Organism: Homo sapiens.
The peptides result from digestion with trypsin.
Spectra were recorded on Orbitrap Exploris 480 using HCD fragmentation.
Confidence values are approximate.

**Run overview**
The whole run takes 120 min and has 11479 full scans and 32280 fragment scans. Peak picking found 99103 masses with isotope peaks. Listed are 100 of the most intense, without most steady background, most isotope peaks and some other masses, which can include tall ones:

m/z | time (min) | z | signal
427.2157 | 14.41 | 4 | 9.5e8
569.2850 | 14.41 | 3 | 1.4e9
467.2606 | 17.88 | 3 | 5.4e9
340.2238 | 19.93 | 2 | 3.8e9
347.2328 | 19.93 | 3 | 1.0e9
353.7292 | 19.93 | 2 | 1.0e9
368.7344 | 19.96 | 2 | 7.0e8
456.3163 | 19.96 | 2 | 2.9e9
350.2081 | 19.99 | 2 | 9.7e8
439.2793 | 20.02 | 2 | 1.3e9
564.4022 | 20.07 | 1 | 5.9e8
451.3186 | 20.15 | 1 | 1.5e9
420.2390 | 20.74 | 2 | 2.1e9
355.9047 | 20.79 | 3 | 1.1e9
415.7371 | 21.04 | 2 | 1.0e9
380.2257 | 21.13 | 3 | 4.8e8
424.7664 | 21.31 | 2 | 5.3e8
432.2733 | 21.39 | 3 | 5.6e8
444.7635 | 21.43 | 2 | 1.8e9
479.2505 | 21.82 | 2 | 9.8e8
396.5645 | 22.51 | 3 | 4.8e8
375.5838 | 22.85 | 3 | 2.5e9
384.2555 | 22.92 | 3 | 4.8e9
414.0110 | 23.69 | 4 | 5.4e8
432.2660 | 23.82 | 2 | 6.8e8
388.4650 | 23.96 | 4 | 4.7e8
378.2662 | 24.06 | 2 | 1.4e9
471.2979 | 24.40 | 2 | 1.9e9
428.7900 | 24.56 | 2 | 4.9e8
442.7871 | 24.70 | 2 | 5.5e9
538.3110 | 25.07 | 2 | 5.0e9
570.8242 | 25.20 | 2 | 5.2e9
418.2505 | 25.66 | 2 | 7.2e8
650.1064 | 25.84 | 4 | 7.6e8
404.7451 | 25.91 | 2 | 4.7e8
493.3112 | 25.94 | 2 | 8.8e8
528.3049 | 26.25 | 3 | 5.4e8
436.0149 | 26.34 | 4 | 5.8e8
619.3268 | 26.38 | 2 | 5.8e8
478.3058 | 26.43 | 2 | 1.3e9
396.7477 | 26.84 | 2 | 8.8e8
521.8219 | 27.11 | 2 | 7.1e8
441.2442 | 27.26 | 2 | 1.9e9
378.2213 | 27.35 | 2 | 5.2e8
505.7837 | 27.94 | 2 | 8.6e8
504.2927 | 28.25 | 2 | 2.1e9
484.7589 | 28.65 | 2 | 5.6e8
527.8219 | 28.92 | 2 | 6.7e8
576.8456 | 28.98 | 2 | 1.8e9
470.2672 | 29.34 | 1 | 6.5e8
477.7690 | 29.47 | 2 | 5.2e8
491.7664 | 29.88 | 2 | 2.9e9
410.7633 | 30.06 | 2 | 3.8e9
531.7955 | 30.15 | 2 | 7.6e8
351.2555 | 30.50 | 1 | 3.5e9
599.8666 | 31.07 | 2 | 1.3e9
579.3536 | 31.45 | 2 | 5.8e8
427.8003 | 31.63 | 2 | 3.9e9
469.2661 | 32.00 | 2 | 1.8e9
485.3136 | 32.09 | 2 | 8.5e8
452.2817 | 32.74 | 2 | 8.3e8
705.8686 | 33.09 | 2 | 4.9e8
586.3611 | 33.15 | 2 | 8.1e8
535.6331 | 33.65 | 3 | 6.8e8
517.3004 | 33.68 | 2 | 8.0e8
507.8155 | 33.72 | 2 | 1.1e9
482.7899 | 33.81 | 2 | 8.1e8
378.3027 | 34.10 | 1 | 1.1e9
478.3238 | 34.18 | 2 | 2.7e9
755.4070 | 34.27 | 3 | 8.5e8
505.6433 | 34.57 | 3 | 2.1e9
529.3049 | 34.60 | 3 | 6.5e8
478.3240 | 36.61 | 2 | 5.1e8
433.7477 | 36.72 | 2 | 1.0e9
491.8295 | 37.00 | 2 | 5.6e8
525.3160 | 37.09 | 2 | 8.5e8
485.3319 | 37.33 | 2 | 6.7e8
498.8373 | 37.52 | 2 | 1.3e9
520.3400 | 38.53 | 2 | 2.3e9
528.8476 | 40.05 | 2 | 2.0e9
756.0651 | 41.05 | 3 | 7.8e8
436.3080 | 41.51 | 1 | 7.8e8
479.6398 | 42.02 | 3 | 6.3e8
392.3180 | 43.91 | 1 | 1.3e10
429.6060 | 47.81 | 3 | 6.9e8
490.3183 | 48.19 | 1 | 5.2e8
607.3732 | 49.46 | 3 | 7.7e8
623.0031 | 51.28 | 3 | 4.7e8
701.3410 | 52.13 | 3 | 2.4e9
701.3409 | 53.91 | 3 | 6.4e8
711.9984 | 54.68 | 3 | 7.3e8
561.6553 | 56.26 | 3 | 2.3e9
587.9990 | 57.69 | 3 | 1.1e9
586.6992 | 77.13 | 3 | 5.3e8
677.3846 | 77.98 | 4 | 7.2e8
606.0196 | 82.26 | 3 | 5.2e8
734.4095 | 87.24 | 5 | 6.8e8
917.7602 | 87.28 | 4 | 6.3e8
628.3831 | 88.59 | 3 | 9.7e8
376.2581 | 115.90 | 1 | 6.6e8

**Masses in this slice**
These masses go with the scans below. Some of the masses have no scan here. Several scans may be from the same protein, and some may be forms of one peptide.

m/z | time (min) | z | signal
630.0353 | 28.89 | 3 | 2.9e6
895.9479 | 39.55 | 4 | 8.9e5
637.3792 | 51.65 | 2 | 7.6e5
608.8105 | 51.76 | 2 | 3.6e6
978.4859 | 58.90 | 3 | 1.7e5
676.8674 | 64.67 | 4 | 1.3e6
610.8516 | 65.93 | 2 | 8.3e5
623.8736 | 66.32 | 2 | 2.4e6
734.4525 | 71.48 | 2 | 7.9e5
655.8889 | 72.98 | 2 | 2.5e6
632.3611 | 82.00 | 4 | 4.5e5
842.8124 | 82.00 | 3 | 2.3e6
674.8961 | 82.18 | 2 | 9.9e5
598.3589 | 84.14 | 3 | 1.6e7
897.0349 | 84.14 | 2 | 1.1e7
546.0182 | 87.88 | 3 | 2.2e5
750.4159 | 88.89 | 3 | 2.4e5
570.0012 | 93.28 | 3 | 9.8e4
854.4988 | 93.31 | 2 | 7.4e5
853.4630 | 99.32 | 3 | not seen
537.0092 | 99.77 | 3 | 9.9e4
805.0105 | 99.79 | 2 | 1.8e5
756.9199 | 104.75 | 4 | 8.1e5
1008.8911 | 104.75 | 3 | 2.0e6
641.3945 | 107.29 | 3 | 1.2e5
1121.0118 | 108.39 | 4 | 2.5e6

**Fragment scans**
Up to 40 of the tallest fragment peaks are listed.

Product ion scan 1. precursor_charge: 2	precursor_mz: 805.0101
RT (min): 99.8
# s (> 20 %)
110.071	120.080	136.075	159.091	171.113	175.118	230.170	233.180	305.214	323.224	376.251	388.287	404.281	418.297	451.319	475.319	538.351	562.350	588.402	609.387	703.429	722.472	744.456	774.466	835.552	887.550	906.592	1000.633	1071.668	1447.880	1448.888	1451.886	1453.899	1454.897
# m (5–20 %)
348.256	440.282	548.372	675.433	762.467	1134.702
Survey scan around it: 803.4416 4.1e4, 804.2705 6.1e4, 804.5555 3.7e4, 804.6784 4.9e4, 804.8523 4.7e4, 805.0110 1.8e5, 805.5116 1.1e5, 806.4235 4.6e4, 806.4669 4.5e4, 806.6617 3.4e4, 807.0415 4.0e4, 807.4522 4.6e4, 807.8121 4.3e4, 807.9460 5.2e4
Assigned peaks:
451.319 → y1
538.351 → y2
609.387 → y3
722.472 → y4
835.552 → y5
906.592 → y6
1134.702 → y8
376.251 → b1
475.319 → b2
588.402 → b3
703.429 → b4
774.466 → b5
887.550 → b6
1000.633 → b7
1071.668 → b8
348.256 → a1
675.433 → a4
305.214 → cleaved tag
Sequence: (+304.21)-AVLDALLASK(+304.21)
Posterior probability: 0.99

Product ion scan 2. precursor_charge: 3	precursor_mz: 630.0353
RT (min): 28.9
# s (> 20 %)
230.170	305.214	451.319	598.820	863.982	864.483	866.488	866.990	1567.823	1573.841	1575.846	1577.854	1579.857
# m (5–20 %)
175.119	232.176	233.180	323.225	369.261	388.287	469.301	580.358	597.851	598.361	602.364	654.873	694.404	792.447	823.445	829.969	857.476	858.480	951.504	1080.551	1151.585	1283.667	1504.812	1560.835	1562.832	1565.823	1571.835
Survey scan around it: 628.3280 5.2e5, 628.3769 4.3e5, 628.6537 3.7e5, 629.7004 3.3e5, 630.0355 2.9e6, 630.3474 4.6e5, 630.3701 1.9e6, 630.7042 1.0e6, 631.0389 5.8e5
Assigned peaks:
451.319 → y1
580.358 → y2
694.404 → y3
823.445 → y4
951.504 → y5
1080.551 → y6
1151.585 → y7
369.261 → b1^2
469.301 → b3^2
597.851 → b5^2
654.873 → b6^2
305.214 → cleaved tag
Sequence: (+304.21)-K(+304.21)AEQENEK(+304.21)
Posterior probability: 0.99

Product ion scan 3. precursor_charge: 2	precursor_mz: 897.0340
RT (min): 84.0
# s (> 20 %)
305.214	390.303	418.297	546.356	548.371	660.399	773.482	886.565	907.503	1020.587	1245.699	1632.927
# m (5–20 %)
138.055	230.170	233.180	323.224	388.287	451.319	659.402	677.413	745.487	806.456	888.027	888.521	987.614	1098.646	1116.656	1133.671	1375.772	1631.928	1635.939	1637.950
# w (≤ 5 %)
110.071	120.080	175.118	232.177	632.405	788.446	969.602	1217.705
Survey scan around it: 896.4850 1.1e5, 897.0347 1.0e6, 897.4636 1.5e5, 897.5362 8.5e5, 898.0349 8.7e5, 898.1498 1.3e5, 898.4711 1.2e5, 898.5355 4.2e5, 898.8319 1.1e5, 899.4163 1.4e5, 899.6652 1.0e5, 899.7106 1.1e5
Assigned peaks:
451.319 → y1
548.371 → y2
677.413 → y3
806.456 → y4
907.503 → y5
1020.587 → y6
1133.671 → y7
1375.772 → y9
418.297 → b1
546.356 → b2
660.399 → b3
773.482 → b4
886.565 → b5
987.614 → b6
1116.656 → b7
1245.699 → b8
659.402 → y3-H2O
788.446 → y4-H2O
969.602 → b6-H2O
1098.646 → b7-H2O
390.303 → a1
632.405 → a3
745.487 → a4
1217.705 → a8
888.027 → precursor-H2O^2
888.521 → precursor-NH3^2
305.214 → cleaved tag
Sequence: (+304.21)-IQNILTEEPK(+304.21)
Posterior probability: 0.99

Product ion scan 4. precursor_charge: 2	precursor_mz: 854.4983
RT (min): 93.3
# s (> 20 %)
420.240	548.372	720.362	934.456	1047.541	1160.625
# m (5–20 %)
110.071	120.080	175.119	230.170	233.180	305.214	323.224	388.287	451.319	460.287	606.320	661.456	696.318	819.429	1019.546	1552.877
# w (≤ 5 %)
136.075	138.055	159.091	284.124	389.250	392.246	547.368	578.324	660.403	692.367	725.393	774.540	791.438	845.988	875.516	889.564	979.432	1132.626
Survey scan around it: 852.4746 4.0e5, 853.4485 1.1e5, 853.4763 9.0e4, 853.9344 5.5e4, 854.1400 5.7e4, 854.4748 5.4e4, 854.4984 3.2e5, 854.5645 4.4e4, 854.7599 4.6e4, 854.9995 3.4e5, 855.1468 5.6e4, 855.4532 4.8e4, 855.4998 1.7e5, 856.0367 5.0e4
Assigned peaks:
451.319 → y1
548.372 → y2
661.456 → y3
774.540 → y4
889.564 → y5
420.240 → b1
606.320 → b2
720.362 → b3
819.429 → b4
934.456 → b5
1047.541 → b6
1160.625 → b7
392.246 → a1
578.324 → a2
692.367 → a3
791.438 → a4
1019.546 → a6
1132.626 → a7
845.988 → precursor-NH3^2
159.091 → immonium W
305.214 → cleaved tag
Sequence: (+304.21)-DWNVDLIPK(+304.21)
Posterior probability: 0.99

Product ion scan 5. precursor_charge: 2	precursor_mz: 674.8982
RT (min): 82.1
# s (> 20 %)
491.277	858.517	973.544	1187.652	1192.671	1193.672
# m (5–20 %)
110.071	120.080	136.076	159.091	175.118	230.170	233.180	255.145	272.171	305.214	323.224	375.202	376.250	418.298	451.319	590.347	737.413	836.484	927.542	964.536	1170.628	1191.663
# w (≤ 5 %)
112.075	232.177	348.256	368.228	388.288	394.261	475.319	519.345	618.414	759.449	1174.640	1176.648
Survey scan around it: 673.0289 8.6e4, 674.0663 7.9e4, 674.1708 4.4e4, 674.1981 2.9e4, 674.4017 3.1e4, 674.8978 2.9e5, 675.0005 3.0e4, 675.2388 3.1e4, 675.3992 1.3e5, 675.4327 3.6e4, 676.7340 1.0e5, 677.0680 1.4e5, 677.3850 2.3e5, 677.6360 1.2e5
Assigned peaks:
175.118 → y1
272.171 → y2
759.449 → y6
858.517 → y7
973.544 → y8
376.250 → b1
491.277 → b2
590.347 → b3
737.413 → b4
836.484 → b5
964.536 → b6
255.145 → y2-NH3
368.228 → y3-NH3
348.256 → a1
375.202 → internal FVQ
120.080 → immonium F
305.214 → cleaved tag
Sequence: (+304.21)-AN(+0.98)VFVQLPR
Posterior probability: 0.99

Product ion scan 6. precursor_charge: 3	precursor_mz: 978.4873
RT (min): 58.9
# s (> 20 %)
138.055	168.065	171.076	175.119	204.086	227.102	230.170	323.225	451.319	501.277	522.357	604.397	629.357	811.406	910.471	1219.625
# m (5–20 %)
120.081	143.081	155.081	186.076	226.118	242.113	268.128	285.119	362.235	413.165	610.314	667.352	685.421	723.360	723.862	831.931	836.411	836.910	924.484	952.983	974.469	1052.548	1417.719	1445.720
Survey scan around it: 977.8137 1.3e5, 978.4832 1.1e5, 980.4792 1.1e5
Assigned peaks:
451.319 → y1
522.357 → y2
685.421 → y3
1219.625 → b9
610.314 → b9^2
1445.720 → b11
723.360 → b11^2
836.411 → b13^2
1417.719 → a11
413.165 → internal PEAD
723.862 → b11^2+i
836.910 → b13^2+i
Sequence: (+304.21)-DRVAGESAEPEPEPEADYYAK(+304.21) with an M+2 precursor
Posterior probability: 0.90

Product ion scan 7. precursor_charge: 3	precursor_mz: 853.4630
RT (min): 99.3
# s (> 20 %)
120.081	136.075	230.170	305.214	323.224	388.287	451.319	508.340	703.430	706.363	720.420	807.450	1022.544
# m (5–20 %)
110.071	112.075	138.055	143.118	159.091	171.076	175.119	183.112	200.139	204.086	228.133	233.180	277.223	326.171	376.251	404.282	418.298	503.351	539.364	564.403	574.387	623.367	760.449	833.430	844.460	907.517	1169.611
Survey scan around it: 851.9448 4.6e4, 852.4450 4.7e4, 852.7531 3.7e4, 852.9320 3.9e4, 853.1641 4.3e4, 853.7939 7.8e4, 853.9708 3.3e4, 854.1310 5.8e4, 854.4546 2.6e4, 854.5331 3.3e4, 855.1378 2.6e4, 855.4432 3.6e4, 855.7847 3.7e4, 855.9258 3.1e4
Assigned peaks:
451.319 → y1
508.340 → y2
623.367 → y3
720.420 → y4
807.450 → y5
404.282 → b1
503.351 → b2
574.387 → b3
703.430 → b4
760.449 → b5
907.517 → b6
1022.544 → b7
1169.611 → b8
200.139 → internal IN-CO
228.133 → internal IN
120.081 → immonium F
305.214 → cleaved tag
Sequence: (+304.21)-VVAEGFDFANGINISPDGK(+304.21)
Posterior probability: 0.99

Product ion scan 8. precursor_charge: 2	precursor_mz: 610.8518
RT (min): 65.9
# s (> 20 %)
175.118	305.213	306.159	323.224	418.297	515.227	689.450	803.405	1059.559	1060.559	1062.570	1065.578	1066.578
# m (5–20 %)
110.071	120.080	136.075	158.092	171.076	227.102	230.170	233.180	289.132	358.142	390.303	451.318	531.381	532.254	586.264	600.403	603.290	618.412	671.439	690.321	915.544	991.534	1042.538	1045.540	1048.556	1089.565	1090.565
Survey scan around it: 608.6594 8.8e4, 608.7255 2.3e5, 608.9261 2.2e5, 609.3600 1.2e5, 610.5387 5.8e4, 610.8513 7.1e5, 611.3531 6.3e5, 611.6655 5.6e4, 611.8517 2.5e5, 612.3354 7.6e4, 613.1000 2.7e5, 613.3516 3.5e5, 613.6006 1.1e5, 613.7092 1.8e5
Assigned peaks:
175.118 → y1
306.159 → y2
532.254 → y4
603.290 → y5
690.321 → y6
803.405 → y7
418.297 → b1
531.381 → b2
618.412 → b3
689.450 → b4
915.544 → b6
158.092 → y1-NH3
289.132 → y2-NH3
515.227 → y4-NH3
586.264 → y5-NH3
600.403 → b3-H2O
671.439 → b4-H2O
390.303 → a1
358.142 → internal PEM
305.213 → cleaved tag
Sequence: (+304.21)-IISAPEMR
Posterior probability: 0.99

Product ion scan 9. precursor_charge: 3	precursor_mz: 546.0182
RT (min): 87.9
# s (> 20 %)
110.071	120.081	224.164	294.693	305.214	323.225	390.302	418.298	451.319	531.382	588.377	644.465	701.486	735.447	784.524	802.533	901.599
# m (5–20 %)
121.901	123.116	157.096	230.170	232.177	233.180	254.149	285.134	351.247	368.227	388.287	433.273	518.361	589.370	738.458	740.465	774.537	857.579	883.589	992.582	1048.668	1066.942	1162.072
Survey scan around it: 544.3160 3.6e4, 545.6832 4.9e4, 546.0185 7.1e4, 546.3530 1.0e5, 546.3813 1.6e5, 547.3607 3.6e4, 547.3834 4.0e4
Assigned peaks:
451.319 → y1
588.377 → y2
294.693 → y2^2
735.447 → y3
368.227 → y3^2
992.582 → y6
418.298 → b1
531.382 → b2
644.465 → b3
701.486 → b4
802.533 → b5
901.599 → b6
1048.668 → b7
784.524 → b5-H2O
883.589 → b6-H2O
390.302 → a1
774.537 → a5
285.134 → internal FH
110.071 → immonium H
120.081 → immonium F
305.214 → cleaved tag
Sequence: (+304.21)-LLIGTVFHK(+304.21)
Posterior probability: 0.85
Also possible: (+304.21)-ILIGTVFHK(+304.21) (0.15)
These differ only by I and L, which have the same mass.

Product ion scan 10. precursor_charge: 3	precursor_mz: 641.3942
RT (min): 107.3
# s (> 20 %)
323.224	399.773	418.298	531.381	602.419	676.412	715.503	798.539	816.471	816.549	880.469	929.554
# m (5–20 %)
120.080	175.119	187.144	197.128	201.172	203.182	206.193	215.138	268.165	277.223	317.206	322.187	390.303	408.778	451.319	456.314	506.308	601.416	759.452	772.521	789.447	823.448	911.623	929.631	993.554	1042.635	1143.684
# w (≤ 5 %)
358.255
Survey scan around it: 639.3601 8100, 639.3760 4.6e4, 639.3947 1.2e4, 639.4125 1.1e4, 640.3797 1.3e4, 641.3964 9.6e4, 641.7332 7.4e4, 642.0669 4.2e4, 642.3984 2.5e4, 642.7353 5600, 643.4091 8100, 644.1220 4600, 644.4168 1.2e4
Assigned peaks:
175.119 → y1
322.187 → y2
506.308 → y4
676.412 → y6
823.448 → y7
880.469 → y8
993.554 → y9
418.298 → b1
531.381 → b2
602.419 → b3
715.503 → b4
816.549 → b5
929.631 → b6
759.452 → y7-CH4SO
816.471 → y8-CH4SO
929.554 → y9-CH4SO
1042.635 → y10-CH4SO
1143.684 → y11-CH4SO
798.539 → b5-H2O
911.623 → b6-H2O
390.303 → a1
187.144 → internal LT-CO
197.128 → internal LT-H2O
215.138 → internal LT
120.080 → immonium F
Sequence: (+304.21)-LIALTLLGM(+15.99)GLALFR
Posterior probability: 0.90

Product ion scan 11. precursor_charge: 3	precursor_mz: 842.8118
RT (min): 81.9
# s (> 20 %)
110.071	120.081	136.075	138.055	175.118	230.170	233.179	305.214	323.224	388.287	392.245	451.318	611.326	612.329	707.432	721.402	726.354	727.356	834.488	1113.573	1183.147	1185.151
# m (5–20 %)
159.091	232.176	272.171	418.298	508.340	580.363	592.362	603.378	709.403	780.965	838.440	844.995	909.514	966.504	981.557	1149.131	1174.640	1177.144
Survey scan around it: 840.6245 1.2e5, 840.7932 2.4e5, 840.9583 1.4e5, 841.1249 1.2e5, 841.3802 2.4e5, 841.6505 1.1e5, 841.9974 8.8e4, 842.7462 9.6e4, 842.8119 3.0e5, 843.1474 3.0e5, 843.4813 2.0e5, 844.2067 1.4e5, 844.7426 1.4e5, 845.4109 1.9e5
Assigned peaks:
451.318 → y1
580.363 → y2
709.403 → y3
838.440 → y4
966.504 → y5
1113.573 → y6
392.245 → b1
592.362 → b3
721.402 → b4
834.488 → b5
981.557 → b6
707.432 → b7^2
780.965 → b8^2
844.995 → b9^2
909.514 → b10^2
120.081 → immonium F
305.214 → cleaved tag
Sequence: (+304.21)-STVELFK(+304.21)FQEEEK(+304.21)
Posterior probability: 0.99

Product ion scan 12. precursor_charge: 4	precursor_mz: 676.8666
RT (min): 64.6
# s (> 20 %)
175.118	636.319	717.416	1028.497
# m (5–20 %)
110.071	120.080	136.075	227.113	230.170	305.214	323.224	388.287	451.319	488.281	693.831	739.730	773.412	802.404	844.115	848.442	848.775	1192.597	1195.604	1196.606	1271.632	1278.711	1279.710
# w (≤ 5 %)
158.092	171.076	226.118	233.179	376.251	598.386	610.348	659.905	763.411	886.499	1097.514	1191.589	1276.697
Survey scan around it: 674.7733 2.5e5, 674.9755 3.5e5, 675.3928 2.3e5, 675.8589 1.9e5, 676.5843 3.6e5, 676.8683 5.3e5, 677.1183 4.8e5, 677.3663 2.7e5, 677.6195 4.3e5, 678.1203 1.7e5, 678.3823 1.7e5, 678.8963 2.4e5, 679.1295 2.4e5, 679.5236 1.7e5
Assigned peaks:
175.118 → y1
488.281 → y4
802.404 → y7
1028.497 → y9
1271.632 → y11
636.319 → y11^2
693.831 → y12^2
610.348 → b3
773.412 → b4
886.499 → b5
659.905 → b6^2
717.416 → b7^2
739.730 → b14^3
763.411 → b15^3
844.115 → b17^3
158.092 → y1-NH3
120.080 → immonium F
136.075 → immonium Y
305.214 → cleaved tag
Sequence: (+304.21)-FSAYIK(+304.21)N(+0.98)SRPEANEALER
Posterior probability: 0.99

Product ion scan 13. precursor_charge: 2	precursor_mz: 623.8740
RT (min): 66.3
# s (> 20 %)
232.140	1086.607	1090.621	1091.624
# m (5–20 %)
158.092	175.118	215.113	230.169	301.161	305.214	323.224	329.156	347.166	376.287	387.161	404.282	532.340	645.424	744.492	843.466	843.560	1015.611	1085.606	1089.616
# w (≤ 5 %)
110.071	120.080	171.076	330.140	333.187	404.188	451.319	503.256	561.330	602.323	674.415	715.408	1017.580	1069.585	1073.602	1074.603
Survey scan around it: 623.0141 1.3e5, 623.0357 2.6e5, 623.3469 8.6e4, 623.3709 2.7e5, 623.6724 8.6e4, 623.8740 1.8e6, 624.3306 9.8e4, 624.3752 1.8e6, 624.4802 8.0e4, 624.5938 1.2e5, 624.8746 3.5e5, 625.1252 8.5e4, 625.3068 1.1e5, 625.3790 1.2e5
Assigned peaks:
175.118 → y1
232.140 → y2
347.166 → y3
404.188 → y4
503.256 → y5
602.323 → y6
715.408 → y7
843.466 → y8
404.282 → b1
532.340 → b2
645.424 → b3
744.492 → b4
843.560 → b5
1015.611 → b7
158.092 → y1-NH3
215.113 → y2-NH3
329.156 → y3-H2O
330.140 → y3-NH3
387.161 → y4-NH3
376.287 → a1
305.214 → cleaved tag
Sequence: (+304.21)-VQLVVGDGR
Posterior probability: 0.99

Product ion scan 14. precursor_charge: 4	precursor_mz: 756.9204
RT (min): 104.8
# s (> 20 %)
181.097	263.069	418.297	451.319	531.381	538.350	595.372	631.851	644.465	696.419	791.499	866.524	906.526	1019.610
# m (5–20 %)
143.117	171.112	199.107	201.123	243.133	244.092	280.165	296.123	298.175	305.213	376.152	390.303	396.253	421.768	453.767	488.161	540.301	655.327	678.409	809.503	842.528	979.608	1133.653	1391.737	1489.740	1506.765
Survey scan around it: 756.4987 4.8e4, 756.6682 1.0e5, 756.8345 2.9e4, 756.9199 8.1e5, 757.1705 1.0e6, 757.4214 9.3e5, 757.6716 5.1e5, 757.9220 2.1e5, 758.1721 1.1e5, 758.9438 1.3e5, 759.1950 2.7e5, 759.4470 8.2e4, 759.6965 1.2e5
Assigned peaks:
451.319 → y1
538.350 → y2
595.372 → y3
696.419 → y4
809.503 → y5
866.524 → y6
979.608 → y7
418.297 → b1
531.381 → b2
644.465 → b3
791.499 → b4
906.526 → b5
1019.610 → b6
1133.653 → b7
1391.737 → b9
1506.765 → b10
678.409 → y4-H2O
396.253 → y5-H2O^2
842.528 → b5-CH4SO
1489.740 → b10-NH3
390.303 → a1
143.117 → internal LG-CO
171.112 → internal LG
181.097 → internal PT-H2O
199.107 → internal PT
201.123 → internal TV
243.133 → internal LE
244.092 → internal NE
263.069 → internal M(+15.99)D
280.165 → internal PTV-H2O
298.175 → internal PTV
376.152 → internal LM(+15.99)D
488.161 → internal NEED
540.301 → internal PTVLE
305.213 → cleaved tag
Sequence: (+304.21)-ILLM(+15.99)DLNEEDPTVLELGITGSK(+304.21)
Posterior probability: 0.99

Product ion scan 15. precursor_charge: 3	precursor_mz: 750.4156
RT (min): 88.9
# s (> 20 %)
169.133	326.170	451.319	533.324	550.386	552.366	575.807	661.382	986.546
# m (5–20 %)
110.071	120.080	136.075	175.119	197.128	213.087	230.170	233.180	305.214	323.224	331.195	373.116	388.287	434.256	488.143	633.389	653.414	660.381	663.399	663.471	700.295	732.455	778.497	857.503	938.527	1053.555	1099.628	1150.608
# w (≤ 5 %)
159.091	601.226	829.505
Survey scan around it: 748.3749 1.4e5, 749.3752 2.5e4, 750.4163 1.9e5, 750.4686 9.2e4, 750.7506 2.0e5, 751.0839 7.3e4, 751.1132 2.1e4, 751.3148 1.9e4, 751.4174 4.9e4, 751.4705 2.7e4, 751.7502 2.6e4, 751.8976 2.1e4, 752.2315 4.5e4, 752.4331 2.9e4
Assigned peaks:
451.319 → y1
550.386 → y2
663.471 → y3
778.497 → y4
938.527 → y5
1053.555 → y6
1150.608 → y7
575.807 → y7^2
434.256 → b1
533.324 → b2
661.382 → b3
857.503 → b5
986.546 → b6
1099.628 → b7
633.389 → a3
829.505 → a5
169.133 → internal PV-CO
197.128 → internal PV
213.087 → internal PN(+0.98)
326.170 → internal PVE
373.116 → internal PN(+0.98)C(+57.02)
488.143 → internal PN(+0.98)C(+57.02)N(+0.98)
601.226 → internal PN(+0.98)C(+57.02)N(+0.98)L
700.295 → internal PN(+0.98)C(+57.02)N(+0.98)LV
305.214 → cleaved tag
Sequence: (+304.21)-EVQPVELPN(+0.98)C(+57.02)N(+0.98)LVK(+304.21)
Posterior probability: 0.99

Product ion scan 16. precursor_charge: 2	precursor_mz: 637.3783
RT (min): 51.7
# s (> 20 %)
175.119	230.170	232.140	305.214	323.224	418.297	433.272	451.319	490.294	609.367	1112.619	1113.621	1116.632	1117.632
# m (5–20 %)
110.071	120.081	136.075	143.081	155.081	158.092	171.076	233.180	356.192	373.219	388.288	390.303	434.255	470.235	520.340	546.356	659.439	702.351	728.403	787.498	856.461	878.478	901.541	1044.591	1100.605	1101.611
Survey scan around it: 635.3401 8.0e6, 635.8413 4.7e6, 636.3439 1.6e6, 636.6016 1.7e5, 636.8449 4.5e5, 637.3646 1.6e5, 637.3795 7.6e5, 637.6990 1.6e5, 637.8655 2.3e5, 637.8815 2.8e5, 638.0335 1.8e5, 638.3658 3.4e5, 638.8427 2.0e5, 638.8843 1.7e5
Assigned peaks:
175.119 → y1
373.219 → y3
728.403 → y6
856.461 → y7
418.297 → b1
546.356 → b2
659.439 → b3
787.498 → b4
901.541 → b5
158.092 → y1-NH3
356.192 → y3-NH3
470.235 → y4-NH3
390.303 → a1
305.214 → cleaved tag
Sequence: (+304.21)-IQIQNPTR
Posterior probability: 0.99

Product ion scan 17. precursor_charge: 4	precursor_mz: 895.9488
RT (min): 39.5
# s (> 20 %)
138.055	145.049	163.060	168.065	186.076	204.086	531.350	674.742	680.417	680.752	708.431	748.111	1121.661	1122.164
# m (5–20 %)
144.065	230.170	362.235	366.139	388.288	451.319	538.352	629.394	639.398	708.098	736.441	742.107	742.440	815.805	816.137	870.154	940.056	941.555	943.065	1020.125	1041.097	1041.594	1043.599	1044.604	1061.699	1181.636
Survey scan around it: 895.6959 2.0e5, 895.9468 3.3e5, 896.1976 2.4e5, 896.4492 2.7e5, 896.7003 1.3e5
Assigned peaks:
451.319 → y1
538.352 → y2
639.398 → y3
362.235 → b1
629.394 → b4
1061.699 → b5
531.350 → b5^2
742.440 → b9-H2O^2
138.055 → HexNAc fragment
144.065 → HexNAc fragment
168.065 → HexNAc-2H2O
186.076 → HexNAc-H2O
204.086 → HexNAc
366.139 → HexHexNAc
680.417 → Y0^3
748.111 → Y1^3
815.805 → Y2^3
1020.125 → Y0^2
1121.661 → Y1^2
680.752 → Y0^3+i
816.137 → Y2^3+i
1122.164 → Y1^2+i
Sequence: (+304.21)-GPGIK(+304.21)PN(+1540.53)QTSK(+304.21) with an M+1 precursor
Posterior probability: 0.90

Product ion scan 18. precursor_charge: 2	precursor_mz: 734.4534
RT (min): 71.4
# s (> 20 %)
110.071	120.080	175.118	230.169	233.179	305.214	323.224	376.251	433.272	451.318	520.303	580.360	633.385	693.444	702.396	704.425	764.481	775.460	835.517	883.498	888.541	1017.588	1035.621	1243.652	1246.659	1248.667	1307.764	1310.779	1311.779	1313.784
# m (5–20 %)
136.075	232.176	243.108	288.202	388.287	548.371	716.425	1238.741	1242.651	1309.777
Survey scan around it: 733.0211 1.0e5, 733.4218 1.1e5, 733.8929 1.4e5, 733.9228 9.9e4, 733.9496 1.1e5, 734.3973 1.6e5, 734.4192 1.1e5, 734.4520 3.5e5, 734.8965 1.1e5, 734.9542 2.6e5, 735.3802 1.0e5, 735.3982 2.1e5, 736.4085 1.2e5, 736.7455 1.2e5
Assigned peaks:
451.318 → y1
580.360 → y2
693.444 → y3
764.481 → y4
835.517 → y5
376.251 → b1
433.272 → b2
520.303 → b3
633.385 → b4
704.425 → b5
775.460 → b6
888.541 → b7
1017.588 → b8
305.214 → cleaved tag
Sequence: (+304.21)-AGSLAALEK(+304.21)
Posterior probability: 0.99

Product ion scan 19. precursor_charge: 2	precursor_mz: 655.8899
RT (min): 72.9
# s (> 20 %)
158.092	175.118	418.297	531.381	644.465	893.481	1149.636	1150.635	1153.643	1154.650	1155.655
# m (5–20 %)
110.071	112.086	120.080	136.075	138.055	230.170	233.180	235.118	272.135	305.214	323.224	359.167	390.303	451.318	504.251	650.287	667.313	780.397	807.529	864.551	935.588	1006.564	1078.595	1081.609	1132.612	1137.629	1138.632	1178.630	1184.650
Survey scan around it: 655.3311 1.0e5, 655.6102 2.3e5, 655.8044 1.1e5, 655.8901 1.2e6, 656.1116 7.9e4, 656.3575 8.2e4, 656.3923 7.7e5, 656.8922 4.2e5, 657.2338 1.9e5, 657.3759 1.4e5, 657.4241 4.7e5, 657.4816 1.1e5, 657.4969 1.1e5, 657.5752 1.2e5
Assigned peaks:
175.118 → y1
504.251 → y5
667.313 → y6
780.397 → y7
893.481 → y8
418.297 → b1
531.381 → b2
644.465 → b3
807.529 → b4
864.551 → b5
935.588 → b6
158.092 → y1-NH3
272.135 → y2-NH3
359.167 → y3-NH3
650.287 → y6-NH3
390.303 → a1
112.086 → immonium R-NH3
136.075 → immonium Y
305.214 → cleaved tag
Sequence: (+304.21)-LLIYGASNR
Posterior probability: 0.99

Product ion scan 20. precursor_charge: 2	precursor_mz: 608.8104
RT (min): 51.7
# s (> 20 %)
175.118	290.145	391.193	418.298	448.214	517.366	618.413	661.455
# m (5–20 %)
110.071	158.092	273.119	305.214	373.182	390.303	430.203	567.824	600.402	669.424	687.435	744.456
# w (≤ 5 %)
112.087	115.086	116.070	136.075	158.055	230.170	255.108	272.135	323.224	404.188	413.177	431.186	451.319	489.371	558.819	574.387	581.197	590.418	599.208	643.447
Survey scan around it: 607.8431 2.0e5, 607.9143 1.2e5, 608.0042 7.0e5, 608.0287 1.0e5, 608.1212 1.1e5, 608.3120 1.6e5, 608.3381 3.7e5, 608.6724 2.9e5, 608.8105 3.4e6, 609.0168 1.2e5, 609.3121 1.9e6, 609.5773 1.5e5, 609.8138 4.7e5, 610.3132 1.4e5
Assigned peaks:
175.118 → y1
290.145 → y2
391.193 → y3
448.214 → y4
599.208 → y5
418.298 → b1
517.366 → b2
618.413 → b3
158.092 → y1-NH3
272.135 → y2-H2O
273.119 → y2-NH3
373.182 → y3-H2O
430.203 → y4-H2O
431.186 → y4-NH3
581.197 → y5-H2O
600.402 → b3-H2O
390.303 → a1
489.371 → a2
590.418 → a3
112.087 → immonium R-NH3
305.214 → cleaved tag
Sequence: (+304.21)-IVTC(+47.98)GTDR
Posterior probability: 0.90

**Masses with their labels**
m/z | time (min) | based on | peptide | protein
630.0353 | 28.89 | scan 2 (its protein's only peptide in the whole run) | (+304.21)-K(+304.21)AEQENEK(+304.21) | ROCK1 (rests on one peptide)
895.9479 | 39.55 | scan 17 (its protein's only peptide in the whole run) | (+304.21)-GPGIK(+304.21)PN(+1540.53)QTSK(+304.21) with an M+1 precursor | GNS (rests on one peptide)
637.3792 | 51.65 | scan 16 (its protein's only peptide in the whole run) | (+304.21)-IQIQNPTR | ADAMTSL3 (rests on one peptide)
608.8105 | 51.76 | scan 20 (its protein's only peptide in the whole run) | (+304.21)-IVTC(+47.98)GTDR | ARPC1B (rests on one peptide)
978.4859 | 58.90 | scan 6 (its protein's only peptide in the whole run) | (+304.21)-DRVAGESAEPEPEPEADYYAK(+304.21) with an M+2 precursor | TGFB1 (rests on one peptide)
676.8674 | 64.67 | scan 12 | (+304.21)-FSAYIK(+304.21)N(+0.98)SRPEANEALER | CLIC4
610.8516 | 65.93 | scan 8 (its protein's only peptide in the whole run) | (+304.21)-IISAPEMR | IGFBP5 (rests on one peptide)
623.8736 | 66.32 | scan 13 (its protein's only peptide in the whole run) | (+304.21)-VQLVVGDGR | PCMT1 (rests on one peptide)
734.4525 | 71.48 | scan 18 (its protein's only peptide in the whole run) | (+304.21)-AGSLAALEK(+304.21) | SMTN (rests on one peptide)
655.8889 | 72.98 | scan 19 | (+304.21)-LLIYGASNR | -
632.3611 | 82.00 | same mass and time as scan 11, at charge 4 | (+304.21)-STVELFK(+304.21)FQEEEK(+304.21) | PON1
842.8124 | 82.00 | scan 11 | (+304.21)-STVELFK(+304.21)FQEEEK(+304.21) | PON1
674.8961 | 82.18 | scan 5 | (+304.21)-AN(+0.98)VFVQLPR | IGFALS
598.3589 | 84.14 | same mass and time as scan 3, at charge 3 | (+304.21)-IQNILTEEPK(+304.21) | PON1
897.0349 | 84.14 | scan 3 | (+304.21)-IQNILTEEPK(+304.21) | PON1
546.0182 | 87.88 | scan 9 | (+304.21)-LLIGTVFHK(+304.21) | PON1 (or a close relative)
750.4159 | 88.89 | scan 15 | (+304.21)-EVQPVELPN(+0.98)C(+57.02)N(+0.98)LVK(+304.21) | PON1
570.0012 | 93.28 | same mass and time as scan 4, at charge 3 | (+304.21)-DWNVDLIPK(+304.21) | GDI2 (or a close relative)
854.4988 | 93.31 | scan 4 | (+304.21)-DWNVDLIPK(+304.21) | GDI2 (or a close relative)
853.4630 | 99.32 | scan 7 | (+304.21)-VVAEGFDFANGINISPDGK(+304.21) | PON1
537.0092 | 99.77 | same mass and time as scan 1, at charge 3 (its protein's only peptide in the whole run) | (+304.21)-AVLDALLASK(+304.21) | MAP1S (rests on one peptide)
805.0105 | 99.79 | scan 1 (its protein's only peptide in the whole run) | (+304.21)-AVLDALLASK(+304.21) | MAP1S (rests on one peptide)
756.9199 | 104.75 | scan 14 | (+304.21)-ILLM(+15.99)DLNEEDPTVLELGITGSK(+304.21) | PON1
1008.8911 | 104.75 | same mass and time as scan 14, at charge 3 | (+304.21)-ILLM(+15.99)DLNEEDPTVLELGITGSK(+304.21) | PON1
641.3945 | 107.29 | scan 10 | (+304.21)-LIALTLLGM(+15.99)GLALFR | PON1
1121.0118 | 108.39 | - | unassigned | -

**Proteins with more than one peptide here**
- Scans 3, 7, 9, 10, 11, 14 and 15: 7 peptides of Serum paraoxonase/arylesterase 1 (PON1, P27169). These scans cover residues 4-18, 33-46, 85-106, 139-151, 215-233, 307-316 and 341-349 of its 355 residues. 1 of the peptides could also come from a close relative.